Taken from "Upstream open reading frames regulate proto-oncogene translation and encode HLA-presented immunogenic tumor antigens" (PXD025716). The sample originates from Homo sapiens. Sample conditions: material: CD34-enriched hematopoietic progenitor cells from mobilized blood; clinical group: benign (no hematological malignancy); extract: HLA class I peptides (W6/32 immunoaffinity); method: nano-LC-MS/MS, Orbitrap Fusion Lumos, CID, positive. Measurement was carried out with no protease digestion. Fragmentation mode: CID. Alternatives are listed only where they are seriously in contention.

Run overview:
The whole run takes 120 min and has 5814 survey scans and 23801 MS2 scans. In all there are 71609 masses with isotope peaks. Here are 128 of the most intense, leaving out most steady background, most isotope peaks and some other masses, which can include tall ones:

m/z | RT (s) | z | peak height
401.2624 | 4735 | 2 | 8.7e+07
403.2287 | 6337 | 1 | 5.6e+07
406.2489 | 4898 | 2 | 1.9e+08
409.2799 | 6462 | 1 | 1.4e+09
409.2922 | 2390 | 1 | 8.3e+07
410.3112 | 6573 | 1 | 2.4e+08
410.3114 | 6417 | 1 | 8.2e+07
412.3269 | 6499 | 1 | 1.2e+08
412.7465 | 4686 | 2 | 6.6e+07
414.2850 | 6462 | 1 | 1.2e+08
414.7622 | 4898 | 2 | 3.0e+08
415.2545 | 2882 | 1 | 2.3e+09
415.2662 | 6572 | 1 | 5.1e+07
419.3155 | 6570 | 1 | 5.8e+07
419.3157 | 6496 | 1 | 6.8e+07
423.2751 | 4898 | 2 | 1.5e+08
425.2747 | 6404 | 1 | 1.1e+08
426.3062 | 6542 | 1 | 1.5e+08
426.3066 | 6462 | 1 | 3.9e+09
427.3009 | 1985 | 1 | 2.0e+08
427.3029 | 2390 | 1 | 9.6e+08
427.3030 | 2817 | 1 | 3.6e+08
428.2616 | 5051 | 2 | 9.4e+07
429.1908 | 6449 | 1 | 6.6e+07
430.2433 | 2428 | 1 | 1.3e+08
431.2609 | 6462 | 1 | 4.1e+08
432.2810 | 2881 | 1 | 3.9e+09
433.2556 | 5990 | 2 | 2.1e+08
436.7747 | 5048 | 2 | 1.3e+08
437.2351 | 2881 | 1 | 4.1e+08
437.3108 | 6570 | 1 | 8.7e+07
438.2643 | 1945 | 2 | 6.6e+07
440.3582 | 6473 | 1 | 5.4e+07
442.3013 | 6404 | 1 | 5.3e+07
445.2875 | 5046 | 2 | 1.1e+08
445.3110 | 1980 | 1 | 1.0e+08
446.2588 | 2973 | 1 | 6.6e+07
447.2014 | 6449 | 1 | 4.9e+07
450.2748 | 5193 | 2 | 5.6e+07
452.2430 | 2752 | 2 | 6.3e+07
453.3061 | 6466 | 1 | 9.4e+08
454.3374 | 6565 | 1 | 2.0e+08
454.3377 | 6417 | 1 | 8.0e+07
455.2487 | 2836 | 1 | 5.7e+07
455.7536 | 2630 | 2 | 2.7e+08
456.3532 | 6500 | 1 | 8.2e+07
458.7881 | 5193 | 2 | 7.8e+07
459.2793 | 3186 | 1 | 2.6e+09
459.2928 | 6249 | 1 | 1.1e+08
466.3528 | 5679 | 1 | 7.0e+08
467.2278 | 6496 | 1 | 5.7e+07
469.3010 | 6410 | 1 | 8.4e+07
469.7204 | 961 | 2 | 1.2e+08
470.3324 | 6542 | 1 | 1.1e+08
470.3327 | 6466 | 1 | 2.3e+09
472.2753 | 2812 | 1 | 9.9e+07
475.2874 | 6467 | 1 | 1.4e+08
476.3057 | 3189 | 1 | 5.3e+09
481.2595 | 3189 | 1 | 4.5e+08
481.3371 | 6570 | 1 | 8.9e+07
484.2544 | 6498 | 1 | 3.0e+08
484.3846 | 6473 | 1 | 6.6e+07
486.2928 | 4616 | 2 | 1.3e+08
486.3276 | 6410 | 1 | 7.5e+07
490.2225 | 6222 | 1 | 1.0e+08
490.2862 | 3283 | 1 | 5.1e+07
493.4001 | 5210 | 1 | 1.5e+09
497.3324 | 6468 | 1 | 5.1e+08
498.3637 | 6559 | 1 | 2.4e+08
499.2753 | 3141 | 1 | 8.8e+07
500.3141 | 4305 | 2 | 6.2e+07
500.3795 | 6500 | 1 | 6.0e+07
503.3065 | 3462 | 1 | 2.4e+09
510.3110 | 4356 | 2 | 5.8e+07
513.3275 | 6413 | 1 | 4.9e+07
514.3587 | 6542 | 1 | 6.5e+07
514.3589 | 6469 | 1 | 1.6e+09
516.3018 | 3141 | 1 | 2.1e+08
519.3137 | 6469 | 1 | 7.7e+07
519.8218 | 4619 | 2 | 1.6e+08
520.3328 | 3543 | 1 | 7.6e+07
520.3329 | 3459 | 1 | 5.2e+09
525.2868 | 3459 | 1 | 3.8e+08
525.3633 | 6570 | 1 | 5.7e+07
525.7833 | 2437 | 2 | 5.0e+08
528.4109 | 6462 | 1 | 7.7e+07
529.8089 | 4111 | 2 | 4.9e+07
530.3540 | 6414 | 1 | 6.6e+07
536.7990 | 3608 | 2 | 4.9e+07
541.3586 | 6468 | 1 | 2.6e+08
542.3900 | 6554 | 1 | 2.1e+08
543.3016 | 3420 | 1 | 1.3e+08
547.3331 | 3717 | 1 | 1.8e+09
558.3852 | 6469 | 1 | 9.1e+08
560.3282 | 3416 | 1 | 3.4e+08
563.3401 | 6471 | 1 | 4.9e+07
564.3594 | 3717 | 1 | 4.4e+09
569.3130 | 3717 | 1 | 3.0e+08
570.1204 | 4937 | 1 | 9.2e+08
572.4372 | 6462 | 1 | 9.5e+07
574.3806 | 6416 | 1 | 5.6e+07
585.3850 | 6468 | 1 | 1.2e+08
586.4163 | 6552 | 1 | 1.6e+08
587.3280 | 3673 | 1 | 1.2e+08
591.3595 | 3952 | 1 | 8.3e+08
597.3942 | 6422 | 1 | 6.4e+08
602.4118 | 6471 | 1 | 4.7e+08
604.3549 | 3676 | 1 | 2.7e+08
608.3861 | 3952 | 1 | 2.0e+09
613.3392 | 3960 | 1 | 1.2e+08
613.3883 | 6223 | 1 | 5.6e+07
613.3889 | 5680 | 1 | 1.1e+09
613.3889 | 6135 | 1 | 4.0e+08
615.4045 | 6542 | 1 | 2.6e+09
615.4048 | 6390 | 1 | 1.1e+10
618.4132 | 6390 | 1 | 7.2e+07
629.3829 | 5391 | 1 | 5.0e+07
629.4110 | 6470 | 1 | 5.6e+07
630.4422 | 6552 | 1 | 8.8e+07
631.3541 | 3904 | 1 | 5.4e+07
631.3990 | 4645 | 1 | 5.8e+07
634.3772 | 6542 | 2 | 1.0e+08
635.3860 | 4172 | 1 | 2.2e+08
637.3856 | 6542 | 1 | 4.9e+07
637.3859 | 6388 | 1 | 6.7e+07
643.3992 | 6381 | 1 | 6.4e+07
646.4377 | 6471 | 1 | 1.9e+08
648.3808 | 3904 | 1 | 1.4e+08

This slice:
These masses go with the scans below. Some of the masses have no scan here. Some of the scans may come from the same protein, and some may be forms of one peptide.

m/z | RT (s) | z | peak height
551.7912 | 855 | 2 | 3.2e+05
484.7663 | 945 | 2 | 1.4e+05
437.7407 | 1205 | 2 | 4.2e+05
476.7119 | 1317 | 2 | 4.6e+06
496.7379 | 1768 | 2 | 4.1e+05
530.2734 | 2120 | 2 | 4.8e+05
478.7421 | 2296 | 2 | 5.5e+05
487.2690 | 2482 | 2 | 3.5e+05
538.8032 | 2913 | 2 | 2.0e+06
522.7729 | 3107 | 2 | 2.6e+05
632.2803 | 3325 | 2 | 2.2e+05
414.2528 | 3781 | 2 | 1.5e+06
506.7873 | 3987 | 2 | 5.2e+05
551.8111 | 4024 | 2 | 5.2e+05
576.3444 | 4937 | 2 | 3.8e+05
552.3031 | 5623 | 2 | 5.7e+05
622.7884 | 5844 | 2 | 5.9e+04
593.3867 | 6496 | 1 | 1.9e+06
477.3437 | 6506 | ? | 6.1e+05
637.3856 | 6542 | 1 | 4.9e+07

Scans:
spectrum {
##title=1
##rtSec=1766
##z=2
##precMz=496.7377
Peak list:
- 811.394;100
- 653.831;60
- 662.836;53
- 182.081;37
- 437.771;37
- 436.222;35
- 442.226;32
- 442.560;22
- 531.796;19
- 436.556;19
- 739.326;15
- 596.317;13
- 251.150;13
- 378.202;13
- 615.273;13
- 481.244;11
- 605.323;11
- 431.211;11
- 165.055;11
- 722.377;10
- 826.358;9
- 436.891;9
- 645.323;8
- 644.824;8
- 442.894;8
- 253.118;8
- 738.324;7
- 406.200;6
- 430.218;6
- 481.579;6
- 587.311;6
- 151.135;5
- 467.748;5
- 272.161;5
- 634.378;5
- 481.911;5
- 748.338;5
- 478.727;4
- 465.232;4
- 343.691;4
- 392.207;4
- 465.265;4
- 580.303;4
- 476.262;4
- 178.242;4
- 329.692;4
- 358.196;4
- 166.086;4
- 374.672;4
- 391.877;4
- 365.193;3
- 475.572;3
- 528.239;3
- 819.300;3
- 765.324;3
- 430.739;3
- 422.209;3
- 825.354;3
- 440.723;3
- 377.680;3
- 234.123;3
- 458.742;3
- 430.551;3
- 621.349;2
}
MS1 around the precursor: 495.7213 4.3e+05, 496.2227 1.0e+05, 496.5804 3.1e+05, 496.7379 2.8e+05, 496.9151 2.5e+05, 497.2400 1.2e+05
Peak assignments:
182.081: y1
378.202: y3
465.232: y4
528.239: b5
615.273: b6
811.394: b8
Likeliest peptide: QPQSSSPVY (prob. 90%)
Protein: Paxillin (PXN, P49023)

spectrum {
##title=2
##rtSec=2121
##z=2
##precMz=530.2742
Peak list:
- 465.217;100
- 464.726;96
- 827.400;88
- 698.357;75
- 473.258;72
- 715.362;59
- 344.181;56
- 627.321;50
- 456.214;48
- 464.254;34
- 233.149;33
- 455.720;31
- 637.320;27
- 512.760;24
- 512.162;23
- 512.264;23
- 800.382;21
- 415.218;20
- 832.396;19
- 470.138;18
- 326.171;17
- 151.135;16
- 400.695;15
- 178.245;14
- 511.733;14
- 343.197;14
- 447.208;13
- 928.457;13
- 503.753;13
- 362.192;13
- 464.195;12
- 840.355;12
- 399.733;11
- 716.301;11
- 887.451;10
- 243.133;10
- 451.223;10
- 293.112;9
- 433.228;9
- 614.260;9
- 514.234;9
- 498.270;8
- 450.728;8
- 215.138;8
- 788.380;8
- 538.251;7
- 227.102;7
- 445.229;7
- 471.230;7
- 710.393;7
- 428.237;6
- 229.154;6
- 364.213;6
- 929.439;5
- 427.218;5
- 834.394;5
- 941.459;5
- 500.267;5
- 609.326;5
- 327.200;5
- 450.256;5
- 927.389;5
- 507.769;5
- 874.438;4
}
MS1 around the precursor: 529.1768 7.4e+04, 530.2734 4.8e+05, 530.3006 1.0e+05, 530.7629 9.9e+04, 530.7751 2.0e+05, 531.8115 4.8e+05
Peak assignments:
233.149: y2
362.192: y3
433.228: y4
473.258: y8^2
514.234: b4
627.321: b5
698.357: b6
827.400: b7
464.726: b8^2
215.138: y2-H2O
344.181: y3-H2O
415.218: y4-H2O
455.720: b8-H2O^2
456.214: b8-NH3^2
243.133: internal-EL
Likeliest peptide: NRNELAETL (prob. 99%)
Protein: Remodeling and spacing factor 1 (RSF1, Q96T23)

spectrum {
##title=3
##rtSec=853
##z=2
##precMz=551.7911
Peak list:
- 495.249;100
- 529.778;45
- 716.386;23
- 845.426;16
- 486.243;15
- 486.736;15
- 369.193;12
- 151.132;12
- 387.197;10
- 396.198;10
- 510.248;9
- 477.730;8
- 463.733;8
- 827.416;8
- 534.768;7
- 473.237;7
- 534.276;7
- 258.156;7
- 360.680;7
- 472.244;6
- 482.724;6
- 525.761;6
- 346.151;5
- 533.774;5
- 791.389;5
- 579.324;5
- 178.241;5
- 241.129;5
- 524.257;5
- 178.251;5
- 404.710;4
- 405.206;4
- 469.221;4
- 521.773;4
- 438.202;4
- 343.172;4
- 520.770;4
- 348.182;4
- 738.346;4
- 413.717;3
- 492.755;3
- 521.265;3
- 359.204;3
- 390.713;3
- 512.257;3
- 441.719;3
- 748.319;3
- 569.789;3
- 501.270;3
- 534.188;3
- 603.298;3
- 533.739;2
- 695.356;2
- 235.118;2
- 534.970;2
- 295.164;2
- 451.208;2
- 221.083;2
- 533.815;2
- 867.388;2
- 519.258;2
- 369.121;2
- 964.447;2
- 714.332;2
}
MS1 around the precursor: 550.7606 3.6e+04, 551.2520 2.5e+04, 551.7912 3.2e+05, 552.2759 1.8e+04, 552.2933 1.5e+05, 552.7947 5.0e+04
Peak assignments:
295.164: y2
579.324: y5
716.386: y6
845.426: y7
501.270: y8^2
258.156: b2
387.197: b3
524.257: b4
369.193: b6^2
404.710: b7^2
486.243: b8^2
827.416: y7-H2O
492.755: y8-NH3^2
241.129: b2-NH3
360.680: b6-NH3^2
791.389: b7-NH3
396.198: b7-NH3^2
477.730: b8-NH3^2
359.204: a3
Likeliest peptide: TREHGRAYL (prob. 99%)
Protein: MORF4 family-associated protein 1 (MRFAP1, Q9Y605)

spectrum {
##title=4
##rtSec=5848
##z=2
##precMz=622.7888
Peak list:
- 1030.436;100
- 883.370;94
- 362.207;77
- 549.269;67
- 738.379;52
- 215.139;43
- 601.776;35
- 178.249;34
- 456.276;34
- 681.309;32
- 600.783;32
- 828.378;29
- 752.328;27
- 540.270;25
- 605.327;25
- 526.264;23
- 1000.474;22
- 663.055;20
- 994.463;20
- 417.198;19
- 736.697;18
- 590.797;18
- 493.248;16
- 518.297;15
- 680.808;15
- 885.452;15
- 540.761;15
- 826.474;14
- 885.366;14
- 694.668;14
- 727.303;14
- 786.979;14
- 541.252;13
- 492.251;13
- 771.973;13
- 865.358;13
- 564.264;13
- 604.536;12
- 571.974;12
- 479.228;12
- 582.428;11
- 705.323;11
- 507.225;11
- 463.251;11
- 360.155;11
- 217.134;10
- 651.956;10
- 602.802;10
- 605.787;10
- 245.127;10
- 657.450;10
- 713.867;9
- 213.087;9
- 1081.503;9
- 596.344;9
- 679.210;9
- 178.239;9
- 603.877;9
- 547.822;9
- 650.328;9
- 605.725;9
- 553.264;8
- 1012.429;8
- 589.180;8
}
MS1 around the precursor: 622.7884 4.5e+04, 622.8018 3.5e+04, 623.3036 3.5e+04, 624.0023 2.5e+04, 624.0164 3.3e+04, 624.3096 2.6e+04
Peak assignments:
215.139: y2
362.207: y3
493.248: y4
681.309: y6
828.378: y7
417.198: b4
564.264: b5
752.328: b7
883.370: b8
1030.436: b9
865.358: b8-H2O
1012.429: b9-H2O
Likeliest peptide: SLSEFGMMFPV (prob. 99%)
Protein: SH3 domain-binding protein 5 (SH3BP5, O60239)

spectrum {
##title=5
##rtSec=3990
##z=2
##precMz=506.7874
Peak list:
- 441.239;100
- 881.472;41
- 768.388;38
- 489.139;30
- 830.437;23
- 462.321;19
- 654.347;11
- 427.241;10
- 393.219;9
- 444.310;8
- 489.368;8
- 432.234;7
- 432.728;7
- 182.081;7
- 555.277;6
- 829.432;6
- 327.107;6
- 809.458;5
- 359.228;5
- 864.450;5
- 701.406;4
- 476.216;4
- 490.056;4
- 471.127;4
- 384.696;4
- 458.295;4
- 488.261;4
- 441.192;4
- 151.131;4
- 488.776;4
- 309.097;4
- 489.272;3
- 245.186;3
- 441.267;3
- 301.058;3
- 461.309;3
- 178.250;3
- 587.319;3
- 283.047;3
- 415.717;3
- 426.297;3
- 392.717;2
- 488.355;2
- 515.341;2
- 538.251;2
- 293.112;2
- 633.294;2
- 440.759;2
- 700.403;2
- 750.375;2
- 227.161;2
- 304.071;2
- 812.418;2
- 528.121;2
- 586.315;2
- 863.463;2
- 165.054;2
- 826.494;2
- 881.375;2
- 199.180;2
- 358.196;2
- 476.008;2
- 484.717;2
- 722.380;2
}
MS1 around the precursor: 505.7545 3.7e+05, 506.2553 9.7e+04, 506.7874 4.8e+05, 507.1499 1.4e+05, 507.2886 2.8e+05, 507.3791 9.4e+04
Peak assignments:
245.186: y2
359.228: y3
458.295: y4
555.277: b5
654.347: b6
768.388: b7
881.472: b8
441.267: y4-NH3
538.251: b5-NH3
750.375: b7-H2O
863.463: b8-H2O
864.450: b8-NH3
Likeliest peptide: QPTEVVNIL (prob. 99%)
Protein: Proline and serine-rich protein 1 (PROSER1, Q86XN7)

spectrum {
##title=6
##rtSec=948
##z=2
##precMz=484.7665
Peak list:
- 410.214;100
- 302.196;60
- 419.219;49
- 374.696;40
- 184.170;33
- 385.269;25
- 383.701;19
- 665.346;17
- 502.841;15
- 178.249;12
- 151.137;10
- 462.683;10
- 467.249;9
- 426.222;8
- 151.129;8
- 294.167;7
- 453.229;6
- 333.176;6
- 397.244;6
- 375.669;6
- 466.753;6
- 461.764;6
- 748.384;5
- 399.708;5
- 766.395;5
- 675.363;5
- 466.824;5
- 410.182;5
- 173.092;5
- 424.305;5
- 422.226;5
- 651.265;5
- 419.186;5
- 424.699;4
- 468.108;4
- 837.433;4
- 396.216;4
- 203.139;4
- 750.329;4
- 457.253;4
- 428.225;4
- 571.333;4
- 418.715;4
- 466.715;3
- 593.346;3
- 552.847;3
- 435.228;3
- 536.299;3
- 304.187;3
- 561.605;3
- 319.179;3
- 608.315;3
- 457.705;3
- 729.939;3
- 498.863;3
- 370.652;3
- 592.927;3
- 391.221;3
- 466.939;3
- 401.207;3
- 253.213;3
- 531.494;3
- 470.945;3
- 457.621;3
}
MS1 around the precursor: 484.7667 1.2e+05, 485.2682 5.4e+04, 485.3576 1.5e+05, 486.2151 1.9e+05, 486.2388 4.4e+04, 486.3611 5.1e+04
Peak assignments:
203.139: y2
304.187: y3
675.363: y7
294.167: b2
422.226: b3
665.346: b6
333.176: b6^2
766.395: b7
383.701: b7^2
837.433: b8
419.219: b8^2
748.384: b7-H2O
374.696: b7-H2O^2
410.214: b8-H2O^2
173.092: internal-TA
Likeliest peptide: RHQGSVTAL (prob. 99%)
Protein: E3 ubiquitin-protein ligase TRAF7 (TRAF7, Q6Q0C0)

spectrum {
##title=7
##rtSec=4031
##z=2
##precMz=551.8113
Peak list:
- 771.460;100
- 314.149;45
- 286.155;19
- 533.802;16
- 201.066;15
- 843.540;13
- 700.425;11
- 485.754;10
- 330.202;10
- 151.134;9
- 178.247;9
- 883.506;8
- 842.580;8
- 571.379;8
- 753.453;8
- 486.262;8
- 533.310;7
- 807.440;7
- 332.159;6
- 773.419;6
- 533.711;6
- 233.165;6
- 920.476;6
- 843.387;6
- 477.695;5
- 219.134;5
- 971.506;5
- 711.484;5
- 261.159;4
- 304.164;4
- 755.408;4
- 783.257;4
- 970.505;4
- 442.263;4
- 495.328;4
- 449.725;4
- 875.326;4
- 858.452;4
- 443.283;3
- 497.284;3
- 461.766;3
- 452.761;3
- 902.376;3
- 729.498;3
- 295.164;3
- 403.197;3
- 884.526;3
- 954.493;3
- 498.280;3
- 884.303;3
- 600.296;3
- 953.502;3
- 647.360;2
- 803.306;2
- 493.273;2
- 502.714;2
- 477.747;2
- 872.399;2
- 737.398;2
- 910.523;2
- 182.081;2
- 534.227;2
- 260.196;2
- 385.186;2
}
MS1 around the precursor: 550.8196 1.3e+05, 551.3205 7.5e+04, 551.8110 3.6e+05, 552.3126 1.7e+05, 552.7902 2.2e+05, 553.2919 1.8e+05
Peak assignments: nothing assigned
Likeliest peptide: unknown

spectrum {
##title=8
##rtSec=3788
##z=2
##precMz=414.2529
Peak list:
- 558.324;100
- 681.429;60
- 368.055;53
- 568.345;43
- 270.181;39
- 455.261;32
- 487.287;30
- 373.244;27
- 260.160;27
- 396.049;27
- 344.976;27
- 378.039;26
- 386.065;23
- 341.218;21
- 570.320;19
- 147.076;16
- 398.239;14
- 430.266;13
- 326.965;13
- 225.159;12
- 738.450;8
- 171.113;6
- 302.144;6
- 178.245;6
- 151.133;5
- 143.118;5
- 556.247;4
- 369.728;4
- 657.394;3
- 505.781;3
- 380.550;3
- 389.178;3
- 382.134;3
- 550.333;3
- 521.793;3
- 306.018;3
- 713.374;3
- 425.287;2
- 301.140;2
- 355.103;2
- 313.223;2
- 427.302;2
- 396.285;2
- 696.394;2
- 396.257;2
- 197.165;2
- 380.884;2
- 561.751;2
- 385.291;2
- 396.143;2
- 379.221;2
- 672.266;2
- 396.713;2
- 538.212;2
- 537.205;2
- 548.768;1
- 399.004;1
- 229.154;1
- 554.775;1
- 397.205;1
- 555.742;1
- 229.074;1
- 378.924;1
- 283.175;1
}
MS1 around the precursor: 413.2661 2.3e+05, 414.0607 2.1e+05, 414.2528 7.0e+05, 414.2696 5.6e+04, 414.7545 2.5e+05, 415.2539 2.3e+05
Peak assignments:
147.076: y2
260.160: y3
373.244: y4
430.266: y5
487.287: y6
558.324: y7
657.394: y8
171.113: b2
270.181: b3
341.218: b4
398.239: b5
455.261: b6
568.345: b7
681.429: b8
738.450: b9
550.333: b7-H2O
143.118: a2
313.223: a4
Likeliest peptide: GLVAGGIIGA (prob. 99%)
Protein: Complex I assembly factor TIMMDC1, mitochondrial (TIMMDC1, Q9NPL8)

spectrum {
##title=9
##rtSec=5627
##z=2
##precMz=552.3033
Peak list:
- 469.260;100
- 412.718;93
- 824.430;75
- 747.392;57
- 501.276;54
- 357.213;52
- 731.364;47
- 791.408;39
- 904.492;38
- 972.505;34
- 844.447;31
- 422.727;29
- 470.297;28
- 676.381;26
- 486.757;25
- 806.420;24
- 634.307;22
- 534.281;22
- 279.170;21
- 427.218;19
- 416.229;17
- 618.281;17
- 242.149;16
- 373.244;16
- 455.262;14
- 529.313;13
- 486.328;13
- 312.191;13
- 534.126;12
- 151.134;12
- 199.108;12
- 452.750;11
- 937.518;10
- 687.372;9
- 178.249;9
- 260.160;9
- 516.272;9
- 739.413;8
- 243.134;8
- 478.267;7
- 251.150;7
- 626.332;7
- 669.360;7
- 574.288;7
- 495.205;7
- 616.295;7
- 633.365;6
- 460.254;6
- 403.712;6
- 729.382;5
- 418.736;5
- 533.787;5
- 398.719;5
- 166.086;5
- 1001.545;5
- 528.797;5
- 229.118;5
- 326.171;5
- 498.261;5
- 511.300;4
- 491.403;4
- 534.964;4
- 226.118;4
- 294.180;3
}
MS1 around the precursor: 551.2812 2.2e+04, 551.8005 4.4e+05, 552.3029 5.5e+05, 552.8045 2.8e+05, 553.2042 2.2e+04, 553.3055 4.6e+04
Peak assignments:
260.160: y2
357.213: y3
470.297: y4
633.365: y5
243.134: b2
634.307: b5
747.392: b6
844.447: b7
972.505: b8
242.149: y2-H2O
731.364: y6-NH3
616.295: b5-H2O
729.382: b6-H2O
Likeliest peptide: ELLDYLPQL (prob. 90%); alternatively ELVEYLPQL (prob. 5%)
More than one sequence is compatible with the scan.
Protein: Phosphatidylinositol 4-phosphate 3-kinase C2 domain-containing subunit beta (PIK3C2B, O00750)

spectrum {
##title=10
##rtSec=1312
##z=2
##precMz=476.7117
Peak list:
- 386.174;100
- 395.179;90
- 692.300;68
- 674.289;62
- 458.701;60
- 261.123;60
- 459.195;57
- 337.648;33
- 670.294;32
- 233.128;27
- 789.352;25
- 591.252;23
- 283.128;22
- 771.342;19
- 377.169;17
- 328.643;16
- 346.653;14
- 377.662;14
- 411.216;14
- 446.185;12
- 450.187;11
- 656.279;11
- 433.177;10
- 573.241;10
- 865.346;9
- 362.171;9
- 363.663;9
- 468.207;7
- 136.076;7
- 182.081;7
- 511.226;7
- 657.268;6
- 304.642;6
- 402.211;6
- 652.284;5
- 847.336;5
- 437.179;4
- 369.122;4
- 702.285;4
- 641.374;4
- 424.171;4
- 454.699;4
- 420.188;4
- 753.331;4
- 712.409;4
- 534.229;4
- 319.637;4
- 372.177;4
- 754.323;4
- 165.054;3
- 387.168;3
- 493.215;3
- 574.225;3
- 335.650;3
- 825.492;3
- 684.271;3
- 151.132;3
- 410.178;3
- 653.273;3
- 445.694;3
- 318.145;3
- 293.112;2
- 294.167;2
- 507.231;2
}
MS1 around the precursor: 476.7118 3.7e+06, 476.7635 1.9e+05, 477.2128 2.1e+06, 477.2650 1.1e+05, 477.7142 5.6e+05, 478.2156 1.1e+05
Peak assignments:
182.081: y1
283.128: y2
420.188: y3
534.229: y4
591.252: y5
692.300: y6
346.653: y6^2
789.352: y7
395.179: y7^2
261.123: b2
362.171: b3
670.294: b6
335.650: b6^2
771.342: b7
386.174: b7^2
573.241: y5-H2O
574.225: y5-NH3
674.289: y6-H2O
337.648: y6-H2O^2
652.284: b6-H2O
653.273: b6-NH3
753.331: b7-H2O
377.169: b7-H2O^2
377.662: b7-NH3^2
233.128: a2
410.178: internal-TGNH
507.231: internal-PTGNH
136.076: imm. Y
Likeliest peptide: YPTGNHTY (prob. 99%)
Protein: Paxillin (PXN, P49023)

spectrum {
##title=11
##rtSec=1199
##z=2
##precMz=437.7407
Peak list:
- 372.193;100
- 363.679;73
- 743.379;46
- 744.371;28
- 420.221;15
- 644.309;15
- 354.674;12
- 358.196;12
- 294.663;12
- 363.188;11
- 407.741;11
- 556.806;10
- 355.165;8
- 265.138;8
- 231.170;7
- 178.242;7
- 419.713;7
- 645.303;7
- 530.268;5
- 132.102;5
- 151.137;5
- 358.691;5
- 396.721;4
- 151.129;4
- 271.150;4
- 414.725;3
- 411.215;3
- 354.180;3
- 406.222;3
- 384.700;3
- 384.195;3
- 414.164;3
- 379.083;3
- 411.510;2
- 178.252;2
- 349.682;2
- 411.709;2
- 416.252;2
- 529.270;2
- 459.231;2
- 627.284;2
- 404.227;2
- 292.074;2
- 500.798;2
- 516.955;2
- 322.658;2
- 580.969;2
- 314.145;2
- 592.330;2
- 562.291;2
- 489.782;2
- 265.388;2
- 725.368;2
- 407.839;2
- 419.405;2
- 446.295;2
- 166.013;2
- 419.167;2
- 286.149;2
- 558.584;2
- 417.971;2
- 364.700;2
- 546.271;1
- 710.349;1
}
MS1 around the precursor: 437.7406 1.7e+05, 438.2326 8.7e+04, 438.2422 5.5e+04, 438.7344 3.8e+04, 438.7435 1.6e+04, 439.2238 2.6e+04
Peak assignments:
132.102: y1
231.170: y2
416.252: y4
271.150: b2
459.231: b4
530.268: b5
644.309: b6
322.658: b6^2
743.379: b7
372.193: b7^2
627.284: b6-NH3
314.145: b6-NH3^2
725.368: b7-H2O
363.188: b7-H2O^2
363.679: b7-NH3^2
Likeliest peptide: NRSTANVL (prob. 99%)
Protein: Remodeling and spacing factor 1 (RSF1, Q96T23)

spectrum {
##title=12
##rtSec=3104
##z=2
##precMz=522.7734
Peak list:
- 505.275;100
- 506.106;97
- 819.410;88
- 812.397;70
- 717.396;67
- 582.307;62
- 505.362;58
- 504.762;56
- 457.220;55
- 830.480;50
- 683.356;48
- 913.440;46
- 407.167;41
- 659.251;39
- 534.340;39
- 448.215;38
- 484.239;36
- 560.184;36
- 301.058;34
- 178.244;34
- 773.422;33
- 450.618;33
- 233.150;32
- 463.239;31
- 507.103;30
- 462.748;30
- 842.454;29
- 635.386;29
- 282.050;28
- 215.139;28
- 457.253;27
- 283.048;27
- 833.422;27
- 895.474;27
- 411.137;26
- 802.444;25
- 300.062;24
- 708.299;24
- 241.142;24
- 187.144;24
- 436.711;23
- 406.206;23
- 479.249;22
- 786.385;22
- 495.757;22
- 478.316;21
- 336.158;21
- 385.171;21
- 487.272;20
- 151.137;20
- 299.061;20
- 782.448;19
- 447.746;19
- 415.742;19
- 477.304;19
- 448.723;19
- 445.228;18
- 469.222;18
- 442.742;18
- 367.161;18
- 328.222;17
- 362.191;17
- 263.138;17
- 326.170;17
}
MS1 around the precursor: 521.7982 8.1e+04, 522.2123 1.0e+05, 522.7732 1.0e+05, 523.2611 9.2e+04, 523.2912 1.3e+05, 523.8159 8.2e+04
Peak assignments:
233.150: y2
362.191: y3
463.239: y4
469.222: b4
582.307: b5
683.356: b6
812.397: b7
913.440: b8
457.220: b8^2
215.139: y2-H2O
445.228: y4-H2O
802.444: y7-H2O
448.215: b8-H2O^2
328.222: internal-ILT
Likeliest peptide: SHMILTETL (prob. 99%)
Protein: Nesprin-1 (SYNE1, Q8NF91)

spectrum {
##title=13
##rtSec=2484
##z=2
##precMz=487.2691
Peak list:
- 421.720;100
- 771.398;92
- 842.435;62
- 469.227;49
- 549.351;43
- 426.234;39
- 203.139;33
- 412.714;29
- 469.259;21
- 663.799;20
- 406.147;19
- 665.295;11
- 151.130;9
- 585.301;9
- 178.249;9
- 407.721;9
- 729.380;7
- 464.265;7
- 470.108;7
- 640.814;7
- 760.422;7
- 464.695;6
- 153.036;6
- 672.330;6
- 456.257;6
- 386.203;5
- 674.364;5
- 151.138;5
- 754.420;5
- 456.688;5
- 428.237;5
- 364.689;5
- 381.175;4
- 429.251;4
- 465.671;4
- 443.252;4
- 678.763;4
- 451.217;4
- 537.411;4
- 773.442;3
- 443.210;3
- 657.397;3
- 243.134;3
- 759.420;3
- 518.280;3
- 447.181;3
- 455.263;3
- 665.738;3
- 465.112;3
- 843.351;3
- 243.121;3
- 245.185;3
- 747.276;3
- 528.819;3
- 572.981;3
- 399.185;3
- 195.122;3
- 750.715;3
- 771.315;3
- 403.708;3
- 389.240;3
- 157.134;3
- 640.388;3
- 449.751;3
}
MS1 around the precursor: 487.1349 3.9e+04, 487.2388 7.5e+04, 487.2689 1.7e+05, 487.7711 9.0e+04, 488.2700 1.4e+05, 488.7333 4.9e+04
Peak assignments:
203.139: y2
389.240: y4
518.280: y5
456.257: b4
585.301: b5
672.330: b6
771.398: b7
386.203: b7^2
842.435: b8
421.720: b8^2
449.751: y8-H2O^2
412.714: b8-H2O^2
243.134: internal-LE
Likeliest peptide: GRLEESVAL (prob. 99%)
Protein: Protein phosphatase 3 catalytic subunit alpha (PPP3CA, Q08209)

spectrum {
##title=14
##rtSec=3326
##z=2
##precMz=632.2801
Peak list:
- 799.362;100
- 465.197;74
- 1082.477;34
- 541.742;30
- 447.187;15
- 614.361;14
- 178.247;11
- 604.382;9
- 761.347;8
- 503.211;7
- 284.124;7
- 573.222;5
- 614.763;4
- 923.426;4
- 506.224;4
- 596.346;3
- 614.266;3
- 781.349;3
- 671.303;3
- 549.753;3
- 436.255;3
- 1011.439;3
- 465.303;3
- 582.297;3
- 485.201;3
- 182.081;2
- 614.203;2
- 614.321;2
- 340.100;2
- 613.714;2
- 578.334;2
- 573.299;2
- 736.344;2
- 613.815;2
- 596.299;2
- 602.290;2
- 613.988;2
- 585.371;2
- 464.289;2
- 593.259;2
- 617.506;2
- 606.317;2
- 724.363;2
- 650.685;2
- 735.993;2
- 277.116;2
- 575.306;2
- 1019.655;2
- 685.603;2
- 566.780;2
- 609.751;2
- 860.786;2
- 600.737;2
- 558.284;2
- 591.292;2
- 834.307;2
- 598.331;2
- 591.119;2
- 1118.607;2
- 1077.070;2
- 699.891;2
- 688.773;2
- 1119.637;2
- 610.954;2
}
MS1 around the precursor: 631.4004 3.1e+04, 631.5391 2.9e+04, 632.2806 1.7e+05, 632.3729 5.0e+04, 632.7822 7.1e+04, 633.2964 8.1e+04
Peak assignments:
182.081: y1
465.197: y4
593.259: y5
761.347: y7
503.211: b4
671.303: b6
799.362: b7
1011.439: b9
1082.477: b10
447.187: y4-H2O
485.201: b4-H2O
781.349: b7-H2O
277.116: internal-FE
284.124: internal-PDA
Likeliest peptide: EPFEPAQPDAY (prob. 98%)
Protein: Vasopressin-neurophysin 2-copeptin (AVP, P01185)

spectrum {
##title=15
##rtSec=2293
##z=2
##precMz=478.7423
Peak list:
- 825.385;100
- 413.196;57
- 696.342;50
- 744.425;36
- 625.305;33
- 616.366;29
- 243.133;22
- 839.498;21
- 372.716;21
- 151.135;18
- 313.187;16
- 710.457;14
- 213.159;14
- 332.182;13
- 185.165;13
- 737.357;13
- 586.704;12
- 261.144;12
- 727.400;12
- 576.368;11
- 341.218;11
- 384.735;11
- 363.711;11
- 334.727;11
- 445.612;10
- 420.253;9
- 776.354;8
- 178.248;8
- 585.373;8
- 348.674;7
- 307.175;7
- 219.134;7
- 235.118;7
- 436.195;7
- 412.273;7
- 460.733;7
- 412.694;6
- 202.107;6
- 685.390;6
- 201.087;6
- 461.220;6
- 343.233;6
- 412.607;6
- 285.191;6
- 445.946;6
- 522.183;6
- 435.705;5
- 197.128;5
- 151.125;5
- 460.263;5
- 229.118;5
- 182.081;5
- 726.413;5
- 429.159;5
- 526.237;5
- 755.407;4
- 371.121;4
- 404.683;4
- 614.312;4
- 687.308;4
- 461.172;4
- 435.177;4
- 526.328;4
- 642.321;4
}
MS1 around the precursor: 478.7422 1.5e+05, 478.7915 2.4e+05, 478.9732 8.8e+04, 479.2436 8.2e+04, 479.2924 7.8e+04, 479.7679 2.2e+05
Peak assignments:
261.144: y2
332.182: y3
526.237: b5
625.305: b6
696.342: b7
348.674: b7^2
825.385: b8
413.196: b8^2
243.133: y2-H2O
404.683: b8-NH3^2
Likeliest peptide: (-17.03)-QRSGNVAEL (prob. 99%)
Protein: Nuclear autoantigenic sperm protein (NASP, P49321)
Another precursor seems to contribute: VLQGKLAEV [z=2] - b2 213.159, b3 341.218, y6 616.366, b7 710.457, y7 744.425, b8 839.498

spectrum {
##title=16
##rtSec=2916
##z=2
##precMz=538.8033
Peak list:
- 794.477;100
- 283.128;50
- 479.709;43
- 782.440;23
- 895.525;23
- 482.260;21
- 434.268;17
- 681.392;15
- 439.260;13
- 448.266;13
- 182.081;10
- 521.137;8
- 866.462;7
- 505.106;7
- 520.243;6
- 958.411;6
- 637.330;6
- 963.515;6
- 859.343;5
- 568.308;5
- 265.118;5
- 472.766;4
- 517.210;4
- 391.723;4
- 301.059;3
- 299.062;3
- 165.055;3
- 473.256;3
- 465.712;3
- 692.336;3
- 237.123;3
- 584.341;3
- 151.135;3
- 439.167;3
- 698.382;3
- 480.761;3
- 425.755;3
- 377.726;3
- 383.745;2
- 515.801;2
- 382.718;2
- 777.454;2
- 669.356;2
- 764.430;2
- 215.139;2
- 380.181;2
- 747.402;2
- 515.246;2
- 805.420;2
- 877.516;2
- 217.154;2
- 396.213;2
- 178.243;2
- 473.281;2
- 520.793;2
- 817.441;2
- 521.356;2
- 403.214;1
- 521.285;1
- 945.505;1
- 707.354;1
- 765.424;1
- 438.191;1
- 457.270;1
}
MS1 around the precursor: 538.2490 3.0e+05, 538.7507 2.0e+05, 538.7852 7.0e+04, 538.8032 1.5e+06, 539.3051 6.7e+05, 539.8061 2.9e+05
Peak assignments:
182.081: y1
283.128: y2
396.213: y3
866.462: y7
963.515: y8
482.260: y8^2
568.308: b5
681.392: b6
794.477: b7
895.525: b8
448.266: b8^2
265.118: y2-H2O
945.505: y8-H2O
473.256: y8-H2O^2
777.454: b7-NH3
877.516: b8-H2O
439.260: b8-H2O^2
215.139: internal-IT
Likeliest peptide: LPKNDLITY (prob. 99%)
Protein: E3 ubiquitin-protein ligase HECTD1 (HECTD1, Q9ULT8)

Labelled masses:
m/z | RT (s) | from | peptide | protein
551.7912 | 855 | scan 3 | TREHGRAYL | MRFAP1
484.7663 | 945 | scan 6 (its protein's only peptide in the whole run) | RHQGSVTAL | TRAF7 (rests on one peptide)
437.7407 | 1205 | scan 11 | NRSTANVL | RSF1
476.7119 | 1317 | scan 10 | YPTGNHTY | PXN
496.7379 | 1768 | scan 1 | QPQSSSPVY | PXN
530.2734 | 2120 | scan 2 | NRNELAETL | RSF1
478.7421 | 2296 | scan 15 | (-17.03)-QRSGNVAEL | NASP
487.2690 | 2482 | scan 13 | GRLEESVAL | PPP3CA
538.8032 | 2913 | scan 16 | LPKNDLITY | HECTD1
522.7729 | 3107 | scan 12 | SHMILTETL | SYNE1
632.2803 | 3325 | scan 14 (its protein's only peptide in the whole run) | EPFEPAQPDAY | AVP (rests on one peptide)
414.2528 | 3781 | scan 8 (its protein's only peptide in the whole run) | GLVAGGIIGA | TIMMDC1 (rests on one peptide)
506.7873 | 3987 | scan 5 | QPTEVVNIL | PROSER1
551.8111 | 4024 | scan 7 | no label | -
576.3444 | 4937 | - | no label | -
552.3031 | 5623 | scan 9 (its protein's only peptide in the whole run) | ELLDYLPQL | PIK3C2B (rests on one peptide)
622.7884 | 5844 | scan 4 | SLSEFGMMFPV | SH3BP5
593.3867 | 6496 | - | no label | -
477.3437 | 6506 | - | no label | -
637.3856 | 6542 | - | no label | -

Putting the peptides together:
- Scans 1 and 10: 2 peptides of Paxillin (PXN, P49023). These scans cover residues 33-40 and 80-88 of its 591 residues.
- Scans 2 and 11: 2 peptides of Remodeling and spacing factor 1 (RSF1, Q96T23). These scans cover residues 194-202 and 264-271 of its 1441 residues.